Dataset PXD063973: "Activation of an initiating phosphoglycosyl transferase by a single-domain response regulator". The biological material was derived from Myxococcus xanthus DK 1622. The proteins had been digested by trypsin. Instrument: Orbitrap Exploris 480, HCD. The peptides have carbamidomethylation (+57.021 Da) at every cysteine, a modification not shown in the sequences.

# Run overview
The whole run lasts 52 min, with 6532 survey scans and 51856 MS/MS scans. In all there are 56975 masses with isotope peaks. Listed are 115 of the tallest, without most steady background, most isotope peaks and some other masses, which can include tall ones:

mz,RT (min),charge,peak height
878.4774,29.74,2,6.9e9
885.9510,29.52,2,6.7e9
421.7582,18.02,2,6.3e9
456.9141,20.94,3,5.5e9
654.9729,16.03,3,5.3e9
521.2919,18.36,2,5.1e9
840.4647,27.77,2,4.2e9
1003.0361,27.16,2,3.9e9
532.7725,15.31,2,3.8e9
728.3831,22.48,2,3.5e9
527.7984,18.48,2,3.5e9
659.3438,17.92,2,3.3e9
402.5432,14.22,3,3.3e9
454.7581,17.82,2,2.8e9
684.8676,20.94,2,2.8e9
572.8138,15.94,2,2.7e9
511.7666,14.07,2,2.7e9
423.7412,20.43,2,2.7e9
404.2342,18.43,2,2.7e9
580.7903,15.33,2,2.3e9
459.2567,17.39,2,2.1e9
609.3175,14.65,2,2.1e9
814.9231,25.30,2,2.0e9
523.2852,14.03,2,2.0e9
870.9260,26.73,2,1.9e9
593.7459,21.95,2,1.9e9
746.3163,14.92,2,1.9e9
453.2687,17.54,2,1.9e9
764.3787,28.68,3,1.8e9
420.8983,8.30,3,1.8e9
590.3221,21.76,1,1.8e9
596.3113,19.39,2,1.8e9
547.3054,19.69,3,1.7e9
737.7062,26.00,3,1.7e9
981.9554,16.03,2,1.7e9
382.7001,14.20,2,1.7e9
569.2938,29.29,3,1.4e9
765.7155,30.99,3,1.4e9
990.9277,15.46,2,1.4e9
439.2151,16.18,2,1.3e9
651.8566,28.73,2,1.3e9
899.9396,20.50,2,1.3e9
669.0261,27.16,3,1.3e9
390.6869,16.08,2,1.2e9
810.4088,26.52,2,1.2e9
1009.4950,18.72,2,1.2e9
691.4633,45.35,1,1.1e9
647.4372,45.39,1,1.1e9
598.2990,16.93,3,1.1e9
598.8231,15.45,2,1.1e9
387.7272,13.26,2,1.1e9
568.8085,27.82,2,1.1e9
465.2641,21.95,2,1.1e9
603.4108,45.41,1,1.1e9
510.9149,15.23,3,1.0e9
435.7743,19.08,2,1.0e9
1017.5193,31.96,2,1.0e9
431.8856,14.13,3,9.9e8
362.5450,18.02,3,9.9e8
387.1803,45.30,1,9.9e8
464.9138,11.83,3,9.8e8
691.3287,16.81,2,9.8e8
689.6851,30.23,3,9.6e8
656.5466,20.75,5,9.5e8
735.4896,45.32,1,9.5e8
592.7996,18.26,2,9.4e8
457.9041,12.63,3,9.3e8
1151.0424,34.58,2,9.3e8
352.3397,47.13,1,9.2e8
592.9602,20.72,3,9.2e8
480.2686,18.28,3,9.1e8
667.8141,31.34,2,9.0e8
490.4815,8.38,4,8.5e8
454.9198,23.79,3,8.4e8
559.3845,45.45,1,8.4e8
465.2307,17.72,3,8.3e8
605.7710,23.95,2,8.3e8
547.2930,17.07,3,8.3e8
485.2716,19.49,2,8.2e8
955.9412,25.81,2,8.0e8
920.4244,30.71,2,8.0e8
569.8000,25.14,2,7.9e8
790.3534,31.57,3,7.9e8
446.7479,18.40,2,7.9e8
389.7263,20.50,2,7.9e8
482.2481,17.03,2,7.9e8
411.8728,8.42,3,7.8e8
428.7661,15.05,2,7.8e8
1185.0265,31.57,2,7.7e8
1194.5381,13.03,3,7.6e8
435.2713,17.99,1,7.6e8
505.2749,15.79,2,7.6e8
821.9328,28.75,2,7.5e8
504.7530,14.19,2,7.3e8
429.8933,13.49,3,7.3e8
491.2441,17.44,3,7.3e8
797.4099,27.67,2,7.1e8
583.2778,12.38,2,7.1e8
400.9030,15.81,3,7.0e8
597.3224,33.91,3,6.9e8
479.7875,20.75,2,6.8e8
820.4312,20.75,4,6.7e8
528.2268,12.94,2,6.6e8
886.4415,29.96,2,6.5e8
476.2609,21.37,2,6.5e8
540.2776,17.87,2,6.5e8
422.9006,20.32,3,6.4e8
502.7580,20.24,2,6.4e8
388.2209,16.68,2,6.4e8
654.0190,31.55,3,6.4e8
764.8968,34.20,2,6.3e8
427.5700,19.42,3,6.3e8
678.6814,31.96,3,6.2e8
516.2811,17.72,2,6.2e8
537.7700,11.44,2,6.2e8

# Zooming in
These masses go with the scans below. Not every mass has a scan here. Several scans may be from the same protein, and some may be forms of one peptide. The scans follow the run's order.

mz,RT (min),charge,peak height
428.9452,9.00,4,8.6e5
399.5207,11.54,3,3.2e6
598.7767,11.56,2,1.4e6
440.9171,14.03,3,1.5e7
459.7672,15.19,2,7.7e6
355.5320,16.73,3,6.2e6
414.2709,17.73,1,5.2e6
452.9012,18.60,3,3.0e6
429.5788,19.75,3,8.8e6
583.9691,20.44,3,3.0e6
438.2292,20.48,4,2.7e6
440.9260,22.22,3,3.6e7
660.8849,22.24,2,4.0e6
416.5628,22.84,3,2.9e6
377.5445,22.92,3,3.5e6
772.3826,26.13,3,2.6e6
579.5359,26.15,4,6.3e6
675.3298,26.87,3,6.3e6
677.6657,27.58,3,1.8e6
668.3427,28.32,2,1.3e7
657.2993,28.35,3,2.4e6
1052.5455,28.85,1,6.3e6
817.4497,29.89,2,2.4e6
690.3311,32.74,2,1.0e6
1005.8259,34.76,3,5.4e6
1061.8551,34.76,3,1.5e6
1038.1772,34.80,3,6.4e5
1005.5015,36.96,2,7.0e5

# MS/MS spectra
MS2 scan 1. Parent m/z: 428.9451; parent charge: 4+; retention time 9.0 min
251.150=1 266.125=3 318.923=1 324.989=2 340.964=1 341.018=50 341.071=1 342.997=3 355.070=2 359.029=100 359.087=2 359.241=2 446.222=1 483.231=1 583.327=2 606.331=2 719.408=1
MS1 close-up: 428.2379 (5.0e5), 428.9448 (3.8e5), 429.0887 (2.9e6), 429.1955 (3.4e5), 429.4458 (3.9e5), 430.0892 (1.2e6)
Leading candidate: CSEGNSHQMVSHALR, low, 60%
What each peak is:
y3+: 359.241
y12+++: 446.222
y5+: 583.327

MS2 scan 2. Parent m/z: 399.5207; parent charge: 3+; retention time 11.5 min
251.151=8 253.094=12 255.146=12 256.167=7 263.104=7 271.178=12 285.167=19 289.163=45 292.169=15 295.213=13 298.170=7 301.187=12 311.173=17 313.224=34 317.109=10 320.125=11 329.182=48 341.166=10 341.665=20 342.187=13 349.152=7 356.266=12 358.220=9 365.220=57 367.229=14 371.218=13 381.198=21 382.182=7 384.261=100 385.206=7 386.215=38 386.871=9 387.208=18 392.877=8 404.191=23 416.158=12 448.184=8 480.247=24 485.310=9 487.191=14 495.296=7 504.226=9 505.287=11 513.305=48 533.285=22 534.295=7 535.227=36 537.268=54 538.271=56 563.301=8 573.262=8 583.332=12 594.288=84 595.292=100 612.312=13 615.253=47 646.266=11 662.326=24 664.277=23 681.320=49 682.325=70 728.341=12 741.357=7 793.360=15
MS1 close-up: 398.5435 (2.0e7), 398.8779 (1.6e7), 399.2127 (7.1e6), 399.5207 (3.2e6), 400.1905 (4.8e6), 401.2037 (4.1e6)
Leading candidate: RQTFEMDNR, high, 99%
What each peak is:
b2+: 285.167
y2+: 289.163
a3+: 358.220
b3+: 386.215
y3+: 404.191
y7-NH3++: 448.184
a4+: 505.287
b4+: 533.285
y4+: 535.227
y5-H2O+: 646.266
b5+: 662.326
y5+: 664.277
b6+: 793.360
Another precursor seems to contribute: KALAESGGDFAK, charge 3, m/z 398.54; its peaks: b3+ 313.224, y3+ 365.220, b4+ 384.261, y4+ 480.247, b5+ 513.305, y5+ 537.268, y6+ 594.288, y7+ 681.320

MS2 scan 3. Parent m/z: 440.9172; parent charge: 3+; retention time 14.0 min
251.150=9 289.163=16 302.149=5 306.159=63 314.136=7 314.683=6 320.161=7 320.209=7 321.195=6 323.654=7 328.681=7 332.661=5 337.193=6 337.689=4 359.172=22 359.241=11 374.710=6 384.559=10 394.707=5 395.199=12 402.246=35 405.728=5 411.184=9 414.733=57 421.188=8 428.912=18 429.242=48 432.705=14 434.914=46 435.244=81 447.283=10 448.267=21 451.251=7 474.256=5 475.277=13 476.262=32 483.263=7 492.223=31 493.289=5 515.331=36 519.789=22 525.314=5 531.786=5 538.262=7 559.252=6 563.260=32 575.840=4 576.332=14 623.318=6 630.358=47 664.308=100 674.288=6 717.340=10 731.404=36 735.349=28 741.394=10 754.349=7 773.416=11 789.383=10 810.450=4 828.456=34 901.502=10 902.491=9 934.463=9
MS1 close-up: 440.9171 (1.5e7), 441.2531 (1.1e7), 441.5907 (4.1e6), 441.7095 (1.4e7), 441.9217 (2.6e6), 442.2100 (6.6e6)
Leading candidate: QKVHPTDLLNR, high, 99%
What each peak is:
y2+: 289.163
int PTD: 314.136
b6-H2O++: 337.193
b6-NH3++: 337.689
b7-H2O++: 394.707
b7-NH3++: 395.199
y3+: 402.246
y7-H2O++: 405.728
y7++: 414.733
prec-H2O+++: 434.914
prec-NH3+++: 435.244
b8-H2O++: 451.251
y8-H2O++: 474.256
b4-H2O+: 475.277
b4-NH3+: 476.262
y8++: 483.263
b4+: 493.289
y4+: 515.331
y5+: 630.358
y6+: 731.404
b7-NH3+: 789.383
y7-H2O+: 810.450
y7+: 828.456
Another precursor seems to contribute: FATAADMR, charge 2, m/z 441.71; its peaks: y2+ 306.159, b3+ 320.161, y3+ 421.188, y4+ 492.223, y5+ 563.260, y6+ 664.308, y7+ 735.349

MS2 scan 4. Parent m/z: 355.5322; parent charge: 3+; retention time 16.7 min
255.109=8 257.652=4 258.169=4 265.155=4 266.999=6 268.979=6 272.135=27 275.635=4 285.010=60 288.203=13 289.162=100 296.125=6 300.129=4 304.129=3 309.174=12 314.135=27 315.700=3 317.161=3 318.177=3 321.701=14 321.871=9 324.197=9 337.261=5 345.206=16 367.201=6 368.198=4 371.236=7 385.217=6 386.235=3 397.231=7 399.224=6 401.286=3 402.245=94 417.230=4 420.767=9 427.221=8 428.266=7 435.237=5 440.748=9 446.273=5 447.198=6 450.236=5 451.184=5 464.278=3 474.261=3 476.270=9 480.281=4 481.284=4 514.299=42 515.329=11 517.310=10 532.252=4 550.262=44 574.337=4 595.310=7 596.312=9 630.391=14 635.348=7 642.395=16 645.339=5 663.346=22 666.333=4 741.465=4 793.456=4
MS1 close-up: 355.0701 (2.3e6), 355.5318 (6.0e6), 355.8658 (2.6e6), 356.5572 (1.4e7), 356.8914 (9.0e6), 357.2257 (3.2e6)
Compared with scan 3, this peptide measures about 256.15 Da lighter. Shared peaks include that scan's y2+, y3+ and y4+.
Leading candidate: VHPTDLLNR, high, 98%
What each peak is:
y4++: 258.169
y2-NH3+: 272.135
b5++: 275.635
y2+: 289.162
int PTD-H2O: 296.125
int PTD: 314.135
y3-NH3+: 385.217
y3+: 402.245
int PTDL: 427.221
b4+: 435.237
y8-H2O++: 474.261
y4+: 515.329
b5-H2O+: 532.252
b5+: 550.262
a6+: 635.348
b6-H2O+: 645.339
b6+: 663.346

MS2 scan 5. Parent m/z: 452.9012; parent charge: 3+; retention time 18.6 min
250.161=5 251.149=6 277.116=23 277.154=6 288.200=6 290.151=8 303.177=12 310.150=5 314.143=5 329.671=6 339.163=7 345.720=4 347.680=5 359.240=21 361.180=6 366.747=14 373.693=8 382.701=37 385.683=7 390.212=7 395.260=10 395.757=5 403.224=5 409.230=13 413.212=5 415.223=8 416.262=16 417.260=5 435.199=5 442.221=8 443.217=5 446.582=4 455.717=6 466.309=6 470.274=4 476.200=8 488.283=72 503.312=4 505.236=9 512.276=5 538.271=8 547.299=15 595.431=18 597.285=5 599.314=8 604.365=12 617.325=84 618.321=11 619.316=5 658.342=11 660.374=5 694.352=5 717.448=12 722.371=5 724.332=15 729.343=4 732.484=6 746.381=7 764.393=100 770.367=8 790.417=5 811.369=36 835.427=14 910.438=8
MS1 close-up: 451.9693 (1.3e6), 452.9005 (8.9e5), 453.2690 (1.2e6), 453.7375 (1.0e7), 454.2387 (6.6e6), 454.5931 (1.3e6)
Leading candidate: YLGLVSGEEPHR, fairly high, 90%
What each peak is:
b2+: 277.154
y3+: 409.230
y8++: 455.717
y4+: 538.271
y6+: 724.332
y7+: 811.369
y8+: 910.438

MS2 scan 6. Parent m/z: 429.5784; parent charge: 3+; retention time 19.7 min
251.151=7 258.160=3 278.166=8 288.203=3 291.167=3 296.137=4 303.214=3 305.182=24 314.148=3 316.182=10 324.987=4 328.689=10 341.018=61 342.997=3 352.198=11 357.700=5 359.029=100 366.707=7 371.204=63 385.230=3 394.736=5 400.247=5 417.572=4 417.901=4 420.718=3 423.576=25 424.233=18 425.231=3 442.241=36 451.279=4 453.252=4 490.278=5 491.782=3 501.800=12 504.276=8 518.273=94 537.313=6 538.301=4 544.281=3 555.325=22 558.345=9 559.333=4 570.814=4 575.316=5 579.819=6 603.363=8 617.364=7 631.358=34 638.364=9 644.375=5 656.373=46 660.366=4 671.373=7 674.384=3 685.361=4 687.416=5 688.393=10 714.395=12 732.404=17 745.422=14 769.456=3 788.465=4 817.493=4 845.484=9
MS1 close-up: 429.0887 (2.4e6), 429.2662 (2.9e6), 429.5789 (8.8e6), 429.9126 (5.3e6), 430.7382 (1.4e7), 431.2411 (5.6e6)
Leading candidate: RVDFLTLHTGK, high, 99%
What each peak is:
int LH: 251.151
y5++: 278.166
int HTG: 296.137
y3+: 305.182
b5++: 316.182
y6++: 328.689
int TLH: 352.198
b6-H2O++: 357.700
b6++: 366.707
b3+: 371.204
y7++: 385.230
prec-H2O+++: 423.576
y4-H2O+: 424.233
y4+: 442.241
a4+: 490.278
b8++: 491.782
b4+: 518.273
y5-H2O+: 537.313
y5-NH3+: 538.301
y5+: 555.325
b10++: 570.814
a5+: 603.363
b5+: 631.358
y6-H2O+: 638.364
y6+: 656.373
b6-H2O+: 714.395
b6+: 732.404
y7+: 769.456
a7+: 817.493
b7+: 845.484

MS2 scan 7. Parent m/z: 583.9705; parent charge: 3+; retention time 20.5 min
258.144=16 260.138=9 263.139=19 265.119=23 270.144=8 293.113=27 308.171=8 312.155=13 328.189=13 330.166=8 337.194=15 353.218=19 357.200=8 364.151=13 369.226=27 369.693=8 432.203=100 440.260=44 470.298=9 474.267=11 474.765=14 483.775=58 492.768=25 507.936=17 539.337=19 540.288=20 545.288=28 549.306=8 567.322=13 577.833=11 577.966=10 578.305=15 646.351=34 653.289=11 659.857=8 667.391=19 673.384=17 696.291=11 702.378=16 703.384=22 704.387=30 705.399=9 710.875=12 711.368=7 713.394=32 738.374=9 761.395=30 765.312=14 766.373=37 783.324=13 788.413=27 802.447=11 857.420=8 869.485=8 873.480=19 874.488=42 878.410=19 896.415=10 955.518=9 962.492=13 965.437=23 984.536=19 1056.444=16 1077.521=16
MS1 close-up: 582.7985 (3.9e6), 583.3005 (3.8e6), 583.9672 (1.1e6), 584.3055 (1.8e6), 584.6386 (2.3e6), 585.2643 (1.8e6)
Leading candidate: DLTEHGLPVDKLPCR, high, 99%
What each peak is:
int HGL: 308.171
b3-H2O+: 312.155
b3+: 330.166
y5++: 337.194
y3+: 432.203
y8++: 492.768
y13+++: 507.936
y4+: 545.288
y9++: 549.306
prec-H2O+++: 577.966
prec-H2O+++ isotope: 578.305
y11++: 646.351
b6+: 653.289
b12++: 659.857
y5+: 673.384
y12++: 710.875
a7+: 738.374
y13++: 761.395
b7+: 766.373
y6+: 788.413
b9+: 962.492
y8+: 984.536
b10+: 1077.521

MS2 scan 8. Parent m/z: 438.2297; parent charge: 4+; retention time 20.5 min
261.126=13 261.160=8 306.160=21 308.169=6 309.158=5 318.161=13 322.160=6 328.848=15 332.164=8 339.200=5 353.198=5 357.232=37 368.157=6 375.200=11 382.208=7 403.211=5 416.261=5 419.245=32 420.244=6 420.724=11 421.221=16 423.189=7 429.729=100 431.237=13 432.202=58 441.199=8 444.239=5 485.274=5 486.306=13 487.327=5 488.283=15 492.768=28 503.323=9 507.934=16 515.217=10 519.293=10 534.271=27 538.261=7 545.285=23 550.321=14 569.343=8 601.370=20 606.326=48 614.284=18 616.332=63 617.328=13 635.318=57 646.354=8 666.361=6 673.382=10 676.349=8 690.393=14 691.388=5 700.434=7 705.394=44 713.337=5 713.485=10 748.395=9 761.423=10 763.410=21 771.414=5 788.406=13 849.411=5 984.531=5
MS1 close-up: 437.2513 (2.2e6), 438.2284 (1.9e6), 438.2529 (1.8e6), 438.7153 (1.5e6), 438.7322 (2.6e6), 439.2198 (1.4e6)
Same neutral mass as scan 7, at another charge and at about the same time. Recurring here: that scan's y3+, y4+, y5+, y6+, y8+, y8++, y11++ and y13+++.
Leading candidate: DLTEHGLPVDKLPCR, high, 99%
What each peak is:
y8+++: 328.848
y11+++: 431.237
y3+: 432.202
b4-H2O+: 441.199
y7++: 444.239
y8++: 492.768
y13+++: 507.934
y4+: 545.285
y11++: 646.354
y5+: 673.382
y6+: 788.406
y8+: 984.531

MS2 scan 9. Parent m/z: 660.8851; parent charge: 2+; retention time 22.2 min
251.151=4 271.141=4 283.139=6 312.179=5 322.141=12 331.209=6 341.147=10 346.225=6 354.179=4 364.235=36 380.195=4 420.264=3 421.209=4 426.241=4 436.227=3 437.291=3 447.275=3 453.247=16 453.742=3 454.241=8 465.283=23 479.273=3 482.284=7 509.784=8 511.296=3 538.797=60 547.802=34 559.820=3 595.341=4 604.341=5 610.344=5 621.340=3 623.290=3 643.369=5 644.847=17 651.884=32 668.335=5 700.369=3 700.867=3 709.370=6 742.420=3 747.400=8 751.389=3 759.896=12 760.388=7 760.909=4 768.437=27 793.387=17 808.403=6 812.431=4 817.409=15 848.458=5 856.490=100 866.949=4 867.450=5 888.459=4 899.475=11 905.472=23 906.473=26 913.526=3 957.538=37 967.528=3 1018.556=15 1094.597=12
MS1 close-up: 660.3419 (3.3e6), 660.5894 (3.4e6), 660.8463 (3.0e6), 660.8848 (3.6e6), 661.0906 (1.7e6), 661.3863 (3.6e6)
Leading candidate: LIHTPVSLEVGR, fairly high, 90%
What each peak is:
int IH: 251.151
y3+: 331.209
b3-H2O+: 346.225
b3+: 364.235
a4+: 437.291
b4-H2O+: 447.275
b4+: 465.283
y9++: 479.273
y10-H2O++: 538.797
y10++: 547.802
y11-H2O++: 595.341
y11++: 604.341
prec-H2O++: 651.884
y8+: 856.490
y9+: 957.538
y10+: 1094.597
Another precursor seems to contribute: VAGPQPAGDIVDTEGNVLGTHQGIHR, charge 4, m/z 660.34; its peaks: y2+ 312.179, b5+ 453.247, y4+ 482.284, y5+ 610.344, b7+ 621.340, y6+ 747.400, b9+ 793.387, y8+ 905.472, b10+ 906.473, y9+ 1018.556

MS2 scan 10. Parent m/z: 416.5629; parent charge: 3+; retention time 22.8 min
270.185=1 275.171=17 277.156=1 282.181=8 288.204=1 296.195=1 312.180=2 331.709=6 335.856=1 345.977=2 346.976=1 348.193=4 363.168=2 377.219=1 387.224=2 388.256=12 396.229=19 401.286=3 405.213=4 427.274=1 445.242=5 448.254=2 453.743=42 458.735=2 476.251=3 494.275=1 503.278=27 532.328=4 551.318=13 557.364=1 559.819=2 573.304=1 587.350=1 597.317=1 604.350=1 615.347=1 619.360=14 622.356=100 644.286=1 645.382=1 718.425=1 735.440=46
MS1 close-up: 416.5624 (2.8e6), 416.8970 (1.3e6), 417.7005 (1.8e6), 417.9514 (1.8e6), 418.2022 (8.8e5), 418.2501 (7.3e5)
Leading candidate: ELVDEAFLRR, high, 99%
What each peak is:
y5++: 331.709
y8+++: 335.856
y6-H2O++: 387.224
y6++: 396.229
y3-NH3+: 427.274
y7++: 453.743
y8-H2O++: 494.275
y8++: 503.278
y9++: 559.819
y5-NH3+: 645.382

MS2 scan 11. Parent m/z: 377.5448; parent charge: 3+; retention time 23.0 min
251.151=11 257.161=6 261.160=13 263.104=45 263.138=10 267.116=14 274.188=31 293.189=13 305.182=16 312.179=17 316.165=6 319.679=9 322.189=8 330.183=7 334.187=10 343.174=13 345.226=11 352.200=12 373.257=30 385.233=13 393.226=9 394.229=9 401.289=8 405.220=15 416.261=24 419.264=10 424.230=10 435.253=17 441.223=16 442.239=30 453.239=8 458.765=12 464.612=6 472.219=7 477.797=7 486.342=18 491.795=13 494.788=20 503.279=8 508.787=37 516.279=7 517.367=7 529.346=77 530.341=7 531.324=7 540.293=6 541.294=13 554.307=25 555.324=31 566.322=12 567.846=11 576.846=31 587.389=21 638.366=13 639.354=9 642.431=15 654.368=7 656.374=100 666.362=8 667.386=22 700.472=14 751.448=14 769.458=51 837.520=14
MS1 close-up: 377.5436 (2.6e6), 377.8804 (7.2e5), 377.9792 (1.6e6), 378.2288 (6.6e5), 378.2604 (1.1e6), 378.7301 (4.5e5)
Against scan 6, this peptide measures about 156.10 Da lighter. Shared peaks include scan 6's y3+, y4+, y5+, y6+, y7+ and y7++.
Leading candidate: VDFLTLHTGK, high, 99%
What each peak is:
y3+: 305.182
y6-H2O++: 319.679
int TLH-H2O: 334.187
int TLH: 352.200
y7++: 385.233
y4-H2O+: 424.230
y4+: 442.239
y8++: 458.765
y9++: 516.279
y5+: 555.324
y6-H2O+: 638.366
y6-NH3+: 639.354
y6+: 656.374
y7-H2O+: 751.448
y7+: 769.458

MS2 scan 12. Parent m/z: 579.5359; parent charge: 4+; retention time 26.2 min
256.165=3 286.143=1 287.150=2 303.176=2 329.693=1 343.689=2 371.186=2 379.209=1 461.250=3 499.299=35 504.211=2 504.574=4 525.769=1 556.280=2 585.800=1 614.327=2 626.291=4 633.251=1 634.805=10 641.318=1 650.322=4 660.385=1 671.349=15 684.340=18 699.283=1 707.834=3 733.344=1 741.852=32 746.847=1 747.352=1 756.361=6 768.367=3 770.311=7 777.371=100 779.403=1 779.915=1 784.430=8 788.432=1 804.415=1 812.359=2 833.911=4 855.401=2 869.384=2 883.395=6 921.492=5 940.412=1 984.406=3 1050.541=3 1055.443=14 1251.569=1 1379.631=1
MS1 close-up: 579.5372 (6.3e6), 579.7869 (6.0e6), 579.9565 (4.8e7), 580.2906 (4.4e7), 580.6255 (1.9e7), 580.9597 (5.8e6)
Leading candidate: YKIEVGNPDEEAYREIFSR, low, 60%
What each peak is:
y12+++: 504.574
y9++: 585.800
y10-H2O++: 641.318
y10++: 650.322
y11++: 707.834
y12-H2O++: 747.352
y12++: 756.361

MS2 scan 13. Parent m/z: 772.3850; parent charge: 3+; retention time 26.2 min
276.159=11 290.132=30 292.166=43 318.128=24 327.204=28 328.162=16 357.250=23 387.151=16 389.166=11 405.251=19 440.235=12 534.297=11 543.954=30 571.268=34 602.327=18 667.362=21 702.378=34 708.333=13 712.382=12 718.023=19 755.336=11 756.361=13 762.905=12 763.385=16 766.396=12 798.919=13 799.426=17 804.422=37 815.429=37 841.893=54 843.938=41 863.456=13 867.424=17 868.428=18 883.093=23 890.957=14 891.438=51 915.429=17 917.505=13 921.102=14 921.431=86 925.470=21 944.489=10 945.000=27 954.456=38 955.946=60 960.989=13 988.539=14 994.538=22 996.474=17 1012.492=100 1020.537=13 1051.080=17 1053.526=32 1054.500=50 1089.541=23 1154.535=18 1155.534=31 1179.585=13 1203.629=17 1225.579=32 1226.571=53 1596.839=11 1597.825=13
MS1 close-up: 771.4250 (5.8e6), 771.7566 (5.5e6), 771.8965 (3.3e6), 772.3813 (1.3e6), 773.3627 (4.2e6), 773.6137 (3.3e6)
Leading candidate: YKIEVGNPDEEAYREIFSR, fairly high, 90%
What each peak is:
b2+: 292.166
b3+: 405.251
b4+: 534.297
y12++: 756.361
b7+: 804.422
y14++: 841.893
y15++: 891.438
y16++: 955.946
y17++: 1012.492
Another precursor seems to contribute: NNVNCTAHAGEAYGPESISQAIHNLGAHR, charge 4, m/z 772.86; its peaks: b3+ 328.162, y4+ 440.235, y6+ 667.362, y8+ 917.505, y9+ 988.539, y11+ 1203.629

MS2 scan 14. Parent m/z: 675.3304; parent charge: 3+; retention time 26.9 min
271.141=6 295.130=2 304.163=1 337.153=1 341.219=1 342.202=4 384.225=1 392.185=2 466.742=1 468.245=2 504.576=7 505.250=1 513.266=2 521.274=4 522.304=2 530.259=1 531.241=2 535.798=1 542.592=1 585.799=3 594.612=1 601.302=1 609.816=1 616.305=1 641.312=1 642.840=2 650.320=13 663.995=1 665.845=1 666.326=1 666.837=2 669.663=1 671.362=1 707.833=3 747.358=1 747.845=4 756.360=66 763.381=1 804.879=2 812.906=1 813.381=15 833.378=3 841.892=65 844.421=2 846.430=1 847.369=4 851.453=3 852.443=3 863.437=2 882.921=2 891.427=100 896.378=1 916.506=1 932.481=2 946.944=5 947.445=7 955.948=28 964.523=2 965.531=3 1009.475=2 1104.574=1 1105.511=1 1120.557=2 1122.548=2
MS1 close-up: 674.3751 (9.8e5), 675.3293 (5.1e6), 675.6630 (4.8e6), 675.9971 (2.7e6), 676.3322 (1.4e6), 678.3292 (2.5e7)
Relative to scan 13, the neutral mass is about 291.16 Da lighter. Recurring here: that scan's y12++, y14++, y15++ and y16++. Shifted by that mass: scan 13's b7+ to 513.266 (b5+ here).
Leading candidate: IEVGNPDEEAYREIFSR, high, 99%
What each peak is:
int VGN: 271.141
b3+: 342.202
b5+: 513.266
y8++: 521.274
y4+: 522.304
y9++: 585.799
y10-H2O++: 641.312
y10++: 650.320
y11++: 707.833
y12-H2O++: 747.358
y12-NH3++: 747.845
y12++: 756.360
y13++: 813.381
y14-NH3++: 833.378
y14++: 841.892
y15-NH3++: 882.921
y15++: 891.427
y16-H2O++: 946.944
y16-H2O++ isotope: 947.445
y16++: 955.948

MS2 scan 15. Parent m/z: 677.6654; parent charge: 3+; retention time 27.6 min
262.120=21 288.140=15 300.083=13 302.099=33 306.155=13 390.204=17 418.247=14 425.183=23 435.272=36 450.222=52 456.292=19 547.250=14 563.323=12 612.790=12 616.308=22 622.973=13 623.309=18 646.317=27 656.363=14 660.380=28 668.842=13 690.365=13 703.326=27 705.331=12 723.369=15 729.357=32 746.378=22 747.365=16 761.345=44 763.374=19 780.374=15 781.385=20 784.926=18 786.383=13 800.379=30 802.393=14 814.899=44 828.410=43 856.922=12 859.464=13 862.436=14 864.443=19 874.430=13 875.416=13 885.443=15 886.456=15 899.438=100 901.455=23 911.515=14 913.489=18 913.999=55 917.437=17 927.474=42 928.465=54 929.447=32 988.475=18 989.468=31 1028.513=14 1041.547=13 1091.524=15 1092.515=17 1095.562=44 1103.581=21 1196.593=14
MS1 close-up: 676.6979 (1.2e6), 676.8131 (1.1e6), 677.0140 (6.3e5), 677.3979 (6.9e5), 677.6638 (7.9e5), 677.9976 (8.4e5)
Leading candidate: VMGFGEGGVTPVPVDEHFR selected as M+1, medium, 80%
What each peak is:
b3+: 288.140
y7++: 450.222
y5+: 703.326
y6+: 802.393
y7+: 899.438
y9+: 1095.562
y10+: 1196.593

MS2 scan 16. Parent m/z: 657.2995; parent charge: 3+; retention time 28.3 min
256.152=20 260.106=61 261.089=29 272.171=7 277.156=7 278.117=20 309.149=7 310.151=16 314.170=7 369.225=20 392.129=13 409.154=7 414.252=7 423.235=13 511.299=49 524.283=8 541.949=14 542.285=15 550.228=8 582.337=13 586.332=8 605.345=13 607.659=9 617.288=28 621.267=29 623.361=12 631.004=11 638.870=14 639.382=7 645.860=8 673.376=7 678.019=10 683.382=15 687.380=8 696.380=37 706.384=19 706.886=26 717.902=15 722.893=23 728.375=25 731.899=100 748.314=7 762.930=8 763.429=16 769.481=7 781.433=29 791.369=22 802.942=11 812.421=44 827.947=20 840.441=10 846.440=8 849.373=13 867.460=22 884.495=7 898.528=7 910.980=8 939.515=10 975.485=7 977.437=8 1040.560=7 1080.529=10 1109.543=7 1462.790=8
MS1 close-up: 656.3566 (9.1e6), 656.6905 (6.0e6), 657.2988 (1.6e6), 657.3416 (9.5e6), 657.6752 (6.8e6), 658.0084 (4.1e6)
Leading candidate: YLYYAGTGTGMGIADEMR selected as M+1, low, 60%
What each peak is:
b2+: 277.156
y4+: 550.228
y5+: 621.267
y7+: 791.369

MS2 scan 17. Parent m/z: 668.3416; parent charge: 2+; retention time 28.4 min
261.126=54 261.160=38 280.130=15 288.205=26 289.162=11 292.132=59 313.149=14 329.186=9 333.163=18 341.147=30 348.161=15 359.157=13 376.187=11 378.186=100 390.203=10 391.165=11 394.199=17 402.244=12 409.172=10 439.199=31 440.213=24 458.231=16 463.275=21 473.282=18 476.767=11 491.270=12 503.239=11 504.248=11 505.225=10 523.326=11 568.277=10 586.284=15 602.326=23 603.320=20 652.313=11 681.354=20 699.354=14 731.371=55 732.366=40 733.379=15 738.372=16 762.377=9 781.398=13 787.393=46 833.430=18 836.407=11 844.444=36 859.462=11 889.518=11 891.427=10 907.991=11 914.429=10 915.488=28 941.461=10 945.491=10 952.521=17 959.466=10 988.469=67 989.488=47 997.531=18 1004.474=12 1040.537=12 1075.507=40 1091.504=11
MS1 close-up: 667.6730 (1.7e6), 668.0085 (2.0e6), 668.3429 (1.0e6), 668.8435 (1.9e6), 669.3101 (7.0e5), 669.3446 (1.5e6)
Leading candidate: unknown
Seems to contain ions of: IMLTGQADQQAIEEAINR, charge 3, m/z 667.67; its peaks: y2+ 289.162, y3+ 402.244, y4+ 473.282, y5+ 602.326, y6+ 731.371, y8+ 915.488

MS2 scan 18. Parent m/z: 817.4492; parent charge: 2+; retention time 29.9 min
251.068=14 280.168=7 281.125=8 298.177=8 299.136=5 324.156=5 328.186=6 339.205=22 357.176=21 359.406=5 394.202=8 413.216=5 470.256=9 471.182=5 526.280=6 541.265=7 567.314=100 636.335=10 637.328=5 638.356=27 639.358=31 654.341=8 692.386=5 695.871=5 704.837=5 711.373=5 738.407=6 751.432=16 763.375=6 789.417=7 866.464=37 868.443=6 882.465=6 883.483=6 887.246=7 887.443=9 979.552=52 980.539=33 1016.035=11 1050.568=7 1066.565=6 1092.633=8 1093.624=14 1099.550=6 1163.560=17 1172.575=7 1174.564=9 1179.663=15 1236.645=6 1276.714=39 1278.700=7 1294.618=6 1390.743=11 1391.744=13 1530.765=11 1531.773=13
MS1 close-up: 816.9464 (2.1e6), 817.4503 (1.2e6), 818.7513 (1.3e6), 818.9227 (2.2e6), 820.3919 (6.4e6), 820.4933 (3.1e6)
Leading candidate: LENPSILDIAPPEPK selected as M+1, high, 99%
What each peak is:
int PSI-H2O: 280.168
int NPS-H2O: 281.125
int PSI: 298.177
int NPS: 299.136
int PPE: 324.156
b3+: 357.176
y4+: 470.256
b5+: 541.265
y5+: 567.314
b6-H2O+: 636.335
b6-NH3+: 637.328
y6+: 638.356
y6+ isotope: 639.358
b6+: 654.341
y13++: 695.871
y7+: 751.432
y8+: 866.464
b8+: 882.465
y9+: 979.552
b10+: 1066.565
y10+: 1092.633
y11+: 1179.663
y12+: 1276.714
y13+: 1390.743
y13+ isotope: 1391.744

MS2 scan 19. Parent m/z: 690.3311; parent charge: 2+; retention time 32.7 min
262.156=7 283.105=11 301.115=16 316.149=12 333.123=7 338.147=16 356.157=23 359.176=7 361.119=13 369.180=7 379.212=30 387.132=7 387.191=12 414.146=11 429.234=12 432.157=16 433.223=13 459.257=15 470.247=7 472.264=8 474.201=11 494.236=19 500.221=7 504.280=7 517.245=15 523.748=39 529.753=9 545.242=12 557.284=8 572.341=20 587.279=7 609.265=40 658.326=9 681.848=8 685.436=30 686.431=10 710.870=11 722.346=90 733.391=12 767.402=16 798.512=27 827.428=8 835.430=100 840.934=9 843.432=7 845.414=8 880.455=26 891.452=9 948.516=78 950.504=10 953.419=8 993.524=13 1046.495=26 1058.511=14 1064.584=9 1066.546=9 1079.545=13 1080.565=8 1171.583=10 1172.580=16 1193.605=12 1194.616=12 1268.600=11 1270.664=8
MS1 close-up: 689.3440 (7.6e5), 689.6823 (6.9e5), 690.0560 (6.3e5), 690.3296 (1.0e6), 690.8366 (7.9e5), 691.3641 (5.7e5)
Leading candidate: AN(deam)GGMLLIDDFGR, fairly high, 90%
What each peak is:
b4-H2O+: 283.105
b4+: 301.115
int GGML: 359.176
int N(deam)GGM: 361.119
y3+: 379.212
b5-H2O+: 414.146
b5+: 432.157
y4+: 494.236
a6+: 517.245
b6+: 545.242
y5+: 609.265
b7+: 658.326
y6+: 722.346
y7+: 835.430
y8+: 948.516
y9+: 1079.545
y11+: 1193.605
y11+ isotope: 1194.616

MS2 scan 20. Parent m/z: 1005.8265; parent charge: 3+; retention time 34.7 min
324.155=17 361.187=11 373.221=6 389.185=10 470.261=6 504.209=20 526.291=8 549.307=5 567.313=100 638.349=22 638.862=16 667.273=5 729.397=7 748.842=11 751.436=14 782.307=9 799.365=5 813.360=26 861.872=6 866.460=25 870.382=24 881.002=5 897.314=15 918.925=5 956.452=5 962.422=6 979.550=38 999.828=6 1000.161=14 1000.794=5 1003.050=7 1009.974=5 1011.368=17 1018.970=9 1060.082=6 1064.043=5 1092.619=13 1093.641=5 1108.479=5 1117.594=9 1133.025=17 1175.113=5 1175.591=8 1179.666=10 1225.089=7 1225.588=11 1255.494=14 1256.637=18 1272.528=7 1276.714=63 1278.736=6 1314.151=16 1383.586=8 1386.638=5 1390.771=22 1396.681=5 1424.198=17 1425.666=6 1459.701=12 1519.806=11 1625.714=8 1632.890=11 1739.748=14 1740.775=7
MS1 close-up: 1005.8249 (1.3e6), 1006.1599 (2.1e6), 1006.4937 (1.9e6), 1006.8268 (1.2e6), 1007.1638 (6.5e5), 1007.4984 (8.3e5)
Leading candidate: PAGYDYDDNPFKLENPSILDIAPPEPK, high, 99%
What each peak is:
int PPE: 324.155
a4+: 361.187
b4+: 389.185
y4+: 470.261
b5+: 504.209
int PSILD: 526.291
y5-H2O+: 549.307
y5+: 567.313
y6+: 638.349
y12++: 638.862
b6+: 667.273
int PFKLEN: 729.397
b13++: 748.842
y7+: 751.436
b7+: 782.307
b14++: 813.360
b15-NH3++: 861.872
y8+: 866.460
b15++: 870.382
y16++: 881.002
b8+: 897.314
b16++: 918.925
b17++: 962.422
y9+: 979.550
prec-H2O+++: 999.828
prec-NH3+++: 1000.161
y18++: 1003.050
b18-H2O++: 1009.974
b9+: 1011.368
b18++: 1018.970
y19++: 1060.082
y10+: 1092.619
y20++: 1117.594
b20++: 1133.025
y21++: 1175.113
y11+: 1179.666
b22++: 1225.089
b22++ isotope: 1225.588
b11+: 1255.494
y22++: 1256.637
y12+: 1276.714
y23++: 1314.151
b12+: 1383.586
b25++: 1386.638
y13+: 1390.771
y25++: 1424.198
y26++: 1459.701
y14+: 1519.806
b14+: 1625.714
y15+: 1632.890
b15+: 1739.748

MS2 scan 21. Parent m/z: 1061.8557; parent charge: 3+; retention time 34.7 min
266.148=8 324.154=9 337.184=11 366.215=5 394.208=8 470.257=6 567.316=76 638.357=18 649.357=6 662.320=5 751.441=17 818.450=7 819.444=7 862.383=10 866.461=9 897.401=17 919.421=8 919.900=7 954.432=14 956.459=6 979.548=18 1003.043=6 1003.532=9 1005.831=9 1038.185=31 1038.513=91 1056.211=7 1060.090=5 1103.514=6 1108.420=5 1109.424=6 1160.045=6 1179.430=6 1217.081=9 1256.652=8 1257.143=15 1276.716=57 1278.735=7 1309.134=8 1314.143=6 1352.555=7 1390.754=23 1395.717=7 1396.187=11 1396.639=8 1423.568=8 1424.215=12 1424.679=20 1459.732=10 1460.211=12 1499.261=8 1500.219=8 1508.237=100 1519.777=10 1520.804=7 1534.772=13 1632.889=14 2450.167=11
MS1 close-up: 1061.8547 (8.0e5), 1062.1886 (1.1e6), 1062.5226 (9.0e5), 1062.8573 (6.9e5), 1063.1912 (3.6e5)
Against scan 20, the neutral mass is about 168.09 Da heavier. The two peak together, so the shorter may have broken off the longer in the ion source. The peaks in common include that scan's y14+, y15+, y18++, y19++, y22++, y23++, y25++ and y26++. Shifted by that mass, divided by the ion's charge: that scan's b11+ to 1423.568 (b13+ here), b14++ to 897.401 (b16++ here), b15++ to 954.432 (b17++ here), b20++ to 1217.081 (b22++ here), b22++ to 1309.134 (b24++ here).
Leading candidate: APPAGYDYDDNPFKLENPSILDIAPPEPK, high, 99%
What each peak is:
b3+: 266.148
int PPE: 324.154
b4+: 337.184
a5+: 366.215
b5+: 394.208
y4+: 470.257
y5+: 567.316
y6+: 638.357
y7+: 751.441
y8+: 866.461
b16++: 897.401
b17++: 954.432
y9+: 979.548
y18++: 1003.043
y27+++: 1005.831
y28+++: 1038.185
y28+++ isotope: 1038.513
y19++: 1060.090
b22++: 1217.081
y22++: 1256.652
y22++ isotope: 1257.143
y12+: 1276.716
b24++: 1309.134
y23++: 1314.143
y13+: 1390.754
b13+: 1423.568
y25++: 1424.215
y26++: 1459.732
y27++: 1508.237
y14+: 1519.777
y15+: 1632.889

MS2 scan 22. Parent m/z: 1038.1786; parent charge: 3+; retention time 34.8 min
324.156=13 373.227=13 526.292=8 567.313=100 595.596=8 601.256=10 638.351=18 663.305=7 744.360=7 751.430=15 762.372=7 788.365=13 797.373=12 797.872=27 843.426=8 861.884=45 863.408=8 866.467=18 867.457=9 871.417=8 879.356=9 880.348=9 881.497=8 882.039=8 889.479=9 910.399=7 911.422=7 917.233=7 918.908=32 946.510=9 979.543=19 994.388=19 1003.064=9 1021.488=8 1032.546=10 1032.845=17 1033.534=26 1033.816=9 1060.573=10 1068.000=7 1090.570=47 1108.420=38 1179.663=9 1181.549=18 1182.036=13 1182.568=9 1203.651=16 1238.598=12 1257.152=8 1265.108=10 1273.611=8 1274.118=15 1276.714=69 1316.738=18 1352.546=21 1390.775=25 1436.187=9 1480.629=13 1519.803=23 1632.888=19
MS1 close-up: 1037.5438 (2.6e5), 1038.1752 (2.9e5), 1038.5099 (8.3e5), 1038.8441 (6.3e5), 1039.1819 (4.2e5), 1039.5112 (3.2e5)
Relative to scan 21, the neutral mass is about 71.03 Da lighter. Recurring here: scan 21's y7+, y8+, y9+, y12+, y13+, y14+, y15+ and y18++. Shifted by that mass, divided by the ion's charge: that scan's b13+ to 1352.546 (b12+ here), b16++ to 861.884 (b15++ here), b17++ to 918.908 (b16++ here), b22++ to 1181.549 (b21++ here), b24++ to 1273.611 (b23++ here).
Leading candidate: PPAGYDYDDNPFKLENPSILDIAPPEPK, high, 99%
What each peak is:
int PPE: 324.156
y5+: 567.313
b6+: 601.256
y6+: 638.351
y7+: 751.430
b14-H2O++: 788.365
b14++: 797.373
b15++: 861.884
y8+: 866.467
b8+: 879.356
b16-NH3++: 910.399
b16++: 918.908
y9+: 979.543
b9+: 994.388
y18++: 1003.064
b10+: 1108.420
y11+: 1179.663
b21++: 1181.549
b23-NH3++: 1265.108
b23++: 1273.611
b23++ isotope: 1274.118
y12+: 1276.714
b12+: 1352.546
y13+: 1390.775
b13+: 1480.629
y14+: 1519.803
y15+: 1632.888

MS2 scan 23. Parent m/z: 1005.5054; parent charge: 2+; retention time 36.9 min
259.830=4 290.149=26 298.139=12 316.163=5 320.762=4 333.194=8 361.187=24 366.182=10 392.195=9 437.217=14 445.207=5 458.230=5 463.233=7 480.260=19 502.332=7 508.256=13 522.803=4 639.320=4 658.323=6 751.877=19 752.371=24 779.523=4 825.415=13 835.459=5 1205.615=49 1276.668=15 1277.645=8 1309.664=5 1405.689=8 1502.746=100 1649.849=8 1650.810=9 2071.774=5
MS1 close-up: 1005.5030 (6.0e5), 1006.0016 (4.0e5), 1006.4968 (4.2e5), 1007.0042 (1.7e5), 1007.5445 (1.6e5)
Leading candidate: FAAAFPEAPTGDFADLITR, fairly high, 90%
What each peak is:
b3+: 290.149
int PEA: 298.139
int AFP: 316.163
a4+: 333.194
b4+: 361.187
int AFPE: 445.207
a5+: 480.260
y4+: 502.332
b5+: 508.256
y14++: 751.877
y15++: 825.415
y7+: 835.459
y11+: 1205.615
y12+: 1276.668
y13+: 1405.689
y14+: 1502.746

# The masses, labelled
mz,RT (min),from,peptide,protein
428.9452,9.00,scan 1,CSEGNSHQMVSHALR (uncertain),"Lipoxygenase family protein (Q1DBH9), if the peptide is right"
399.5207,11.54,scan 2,RQTFEMDNR,ATPase AAA-type core domain-containing protein (Q1D828)
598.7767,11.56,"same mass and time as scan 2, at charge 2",RQTFEMDNR,ATPase AAA-type core domain-containing protein (Q1D828)
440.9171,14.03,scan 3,QKVHPTDLLNR,ATPase AAA-type core domain-containing protein (Q1D828)
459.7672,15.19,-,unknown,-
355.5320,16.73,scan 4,VHPTDLLNR,ATPase AAA-type core domain-containing protein (Q1D828)
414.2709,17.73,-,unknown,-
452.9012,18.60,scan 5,YLGLVSGEEPHR,ccmF
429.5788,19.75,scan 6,RVDFLTLHTGK,ATPase AAA-type core domain-containing protein (Q1D828)
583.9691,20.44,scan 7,DLTEHGLPVDKLPCR,Lipoxygenase family protein (Q1DBH9)
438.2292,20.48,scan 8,DLTEHGLPVDKLPCR,Lipoxygenase family protein (Q1DBH9)
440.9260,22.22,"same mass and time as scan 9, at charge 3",LIHTPVSLEVGR,ATPase AAA-type core domain-containing protein (Q1D828)
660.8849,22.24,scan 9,LIHTPVSLEVGR,ATPase AAA-type core domain-containing protein (Q1D828)
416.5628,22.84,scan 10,ELVDEAFLRR,ATPase AAA-type core domain-containing protein (Q1D828)
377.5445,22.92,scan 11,VDFLTLHTGK,ATPase AAA-type core domain-containing protein (Q1D828)
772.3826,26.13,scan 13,YKIEVGNPDEEAYREIFSR,ATPase AAA-type core domain-containing protein (Q1D828)
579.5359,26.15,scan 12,YKIEVGNPDEEAYREIFSR (uncertain),"ATPase AAA-type core domain-containing protein (Q1D828), if the peptide is right"
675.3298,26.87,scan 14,IEVGNPDEEAYREIFSR,ATPase AAA-type core domain-containing protein (Q1D828)
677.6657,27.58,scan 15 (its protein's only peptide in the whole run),VMGFGEGGVTPVPVDEHFR selected as M+1 (uncertain),"Decarboxylase, group II (Q1CXH3), if the peptide is right (rests on one peptide)"
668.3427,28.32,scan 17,unknown,-
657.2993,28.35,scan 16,YLYYAGTGTGMGIADEMR selected as M+1 (uncertain),"ATPase AAA-type core domain-containing protein (Q1D828), if the peptide is right"
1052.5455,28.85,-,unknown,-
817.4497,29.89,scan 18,LENPSILDIAPPEPK selected as M+1,ATPase AAA-type core domain-containing protein (Q1D828)
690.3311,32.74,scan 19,AN(deam)GGMLLIDDFGR,ATPase AAA-type core domain-containing protein (Q1D828)
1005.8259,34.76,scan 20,PAGYDYDDNPFKLENPSILDIAPPEPK,ATPase AAA-type core domain-containing protein (Q1D828)
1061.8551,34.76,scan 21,APPAGYDYDDNPFKLENPSILDIAPPEPK,ATPase AAA-type core domain-containing protein (Q1D828)
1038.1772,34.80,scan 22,PPAGYDYDDNPFKLENPSILDIAPPEPK,ATPase AAA-type core domain-containing protein (Q1D828)
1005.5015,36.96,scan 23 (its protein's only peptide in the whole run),FAAAFPEAPTGDFADLITR,"Decarboxylase, group II (Q1CXH3) (rests on one peptide)"

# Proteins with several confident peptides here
- Scans 2, 3, 4, 6, 9, 10, 11, 13, 14, 18, 19, 20, 21 and 22: 14 peptides of ATPase AAA-type core domain-containing protein (MXAN_2986, Q1D828). These scans cover residues 2-30, 221-232, 238-246, 285-308, 316-326, 346-355 and 358-376 of its 446 residues. Scans 12 and 16 may belong here too.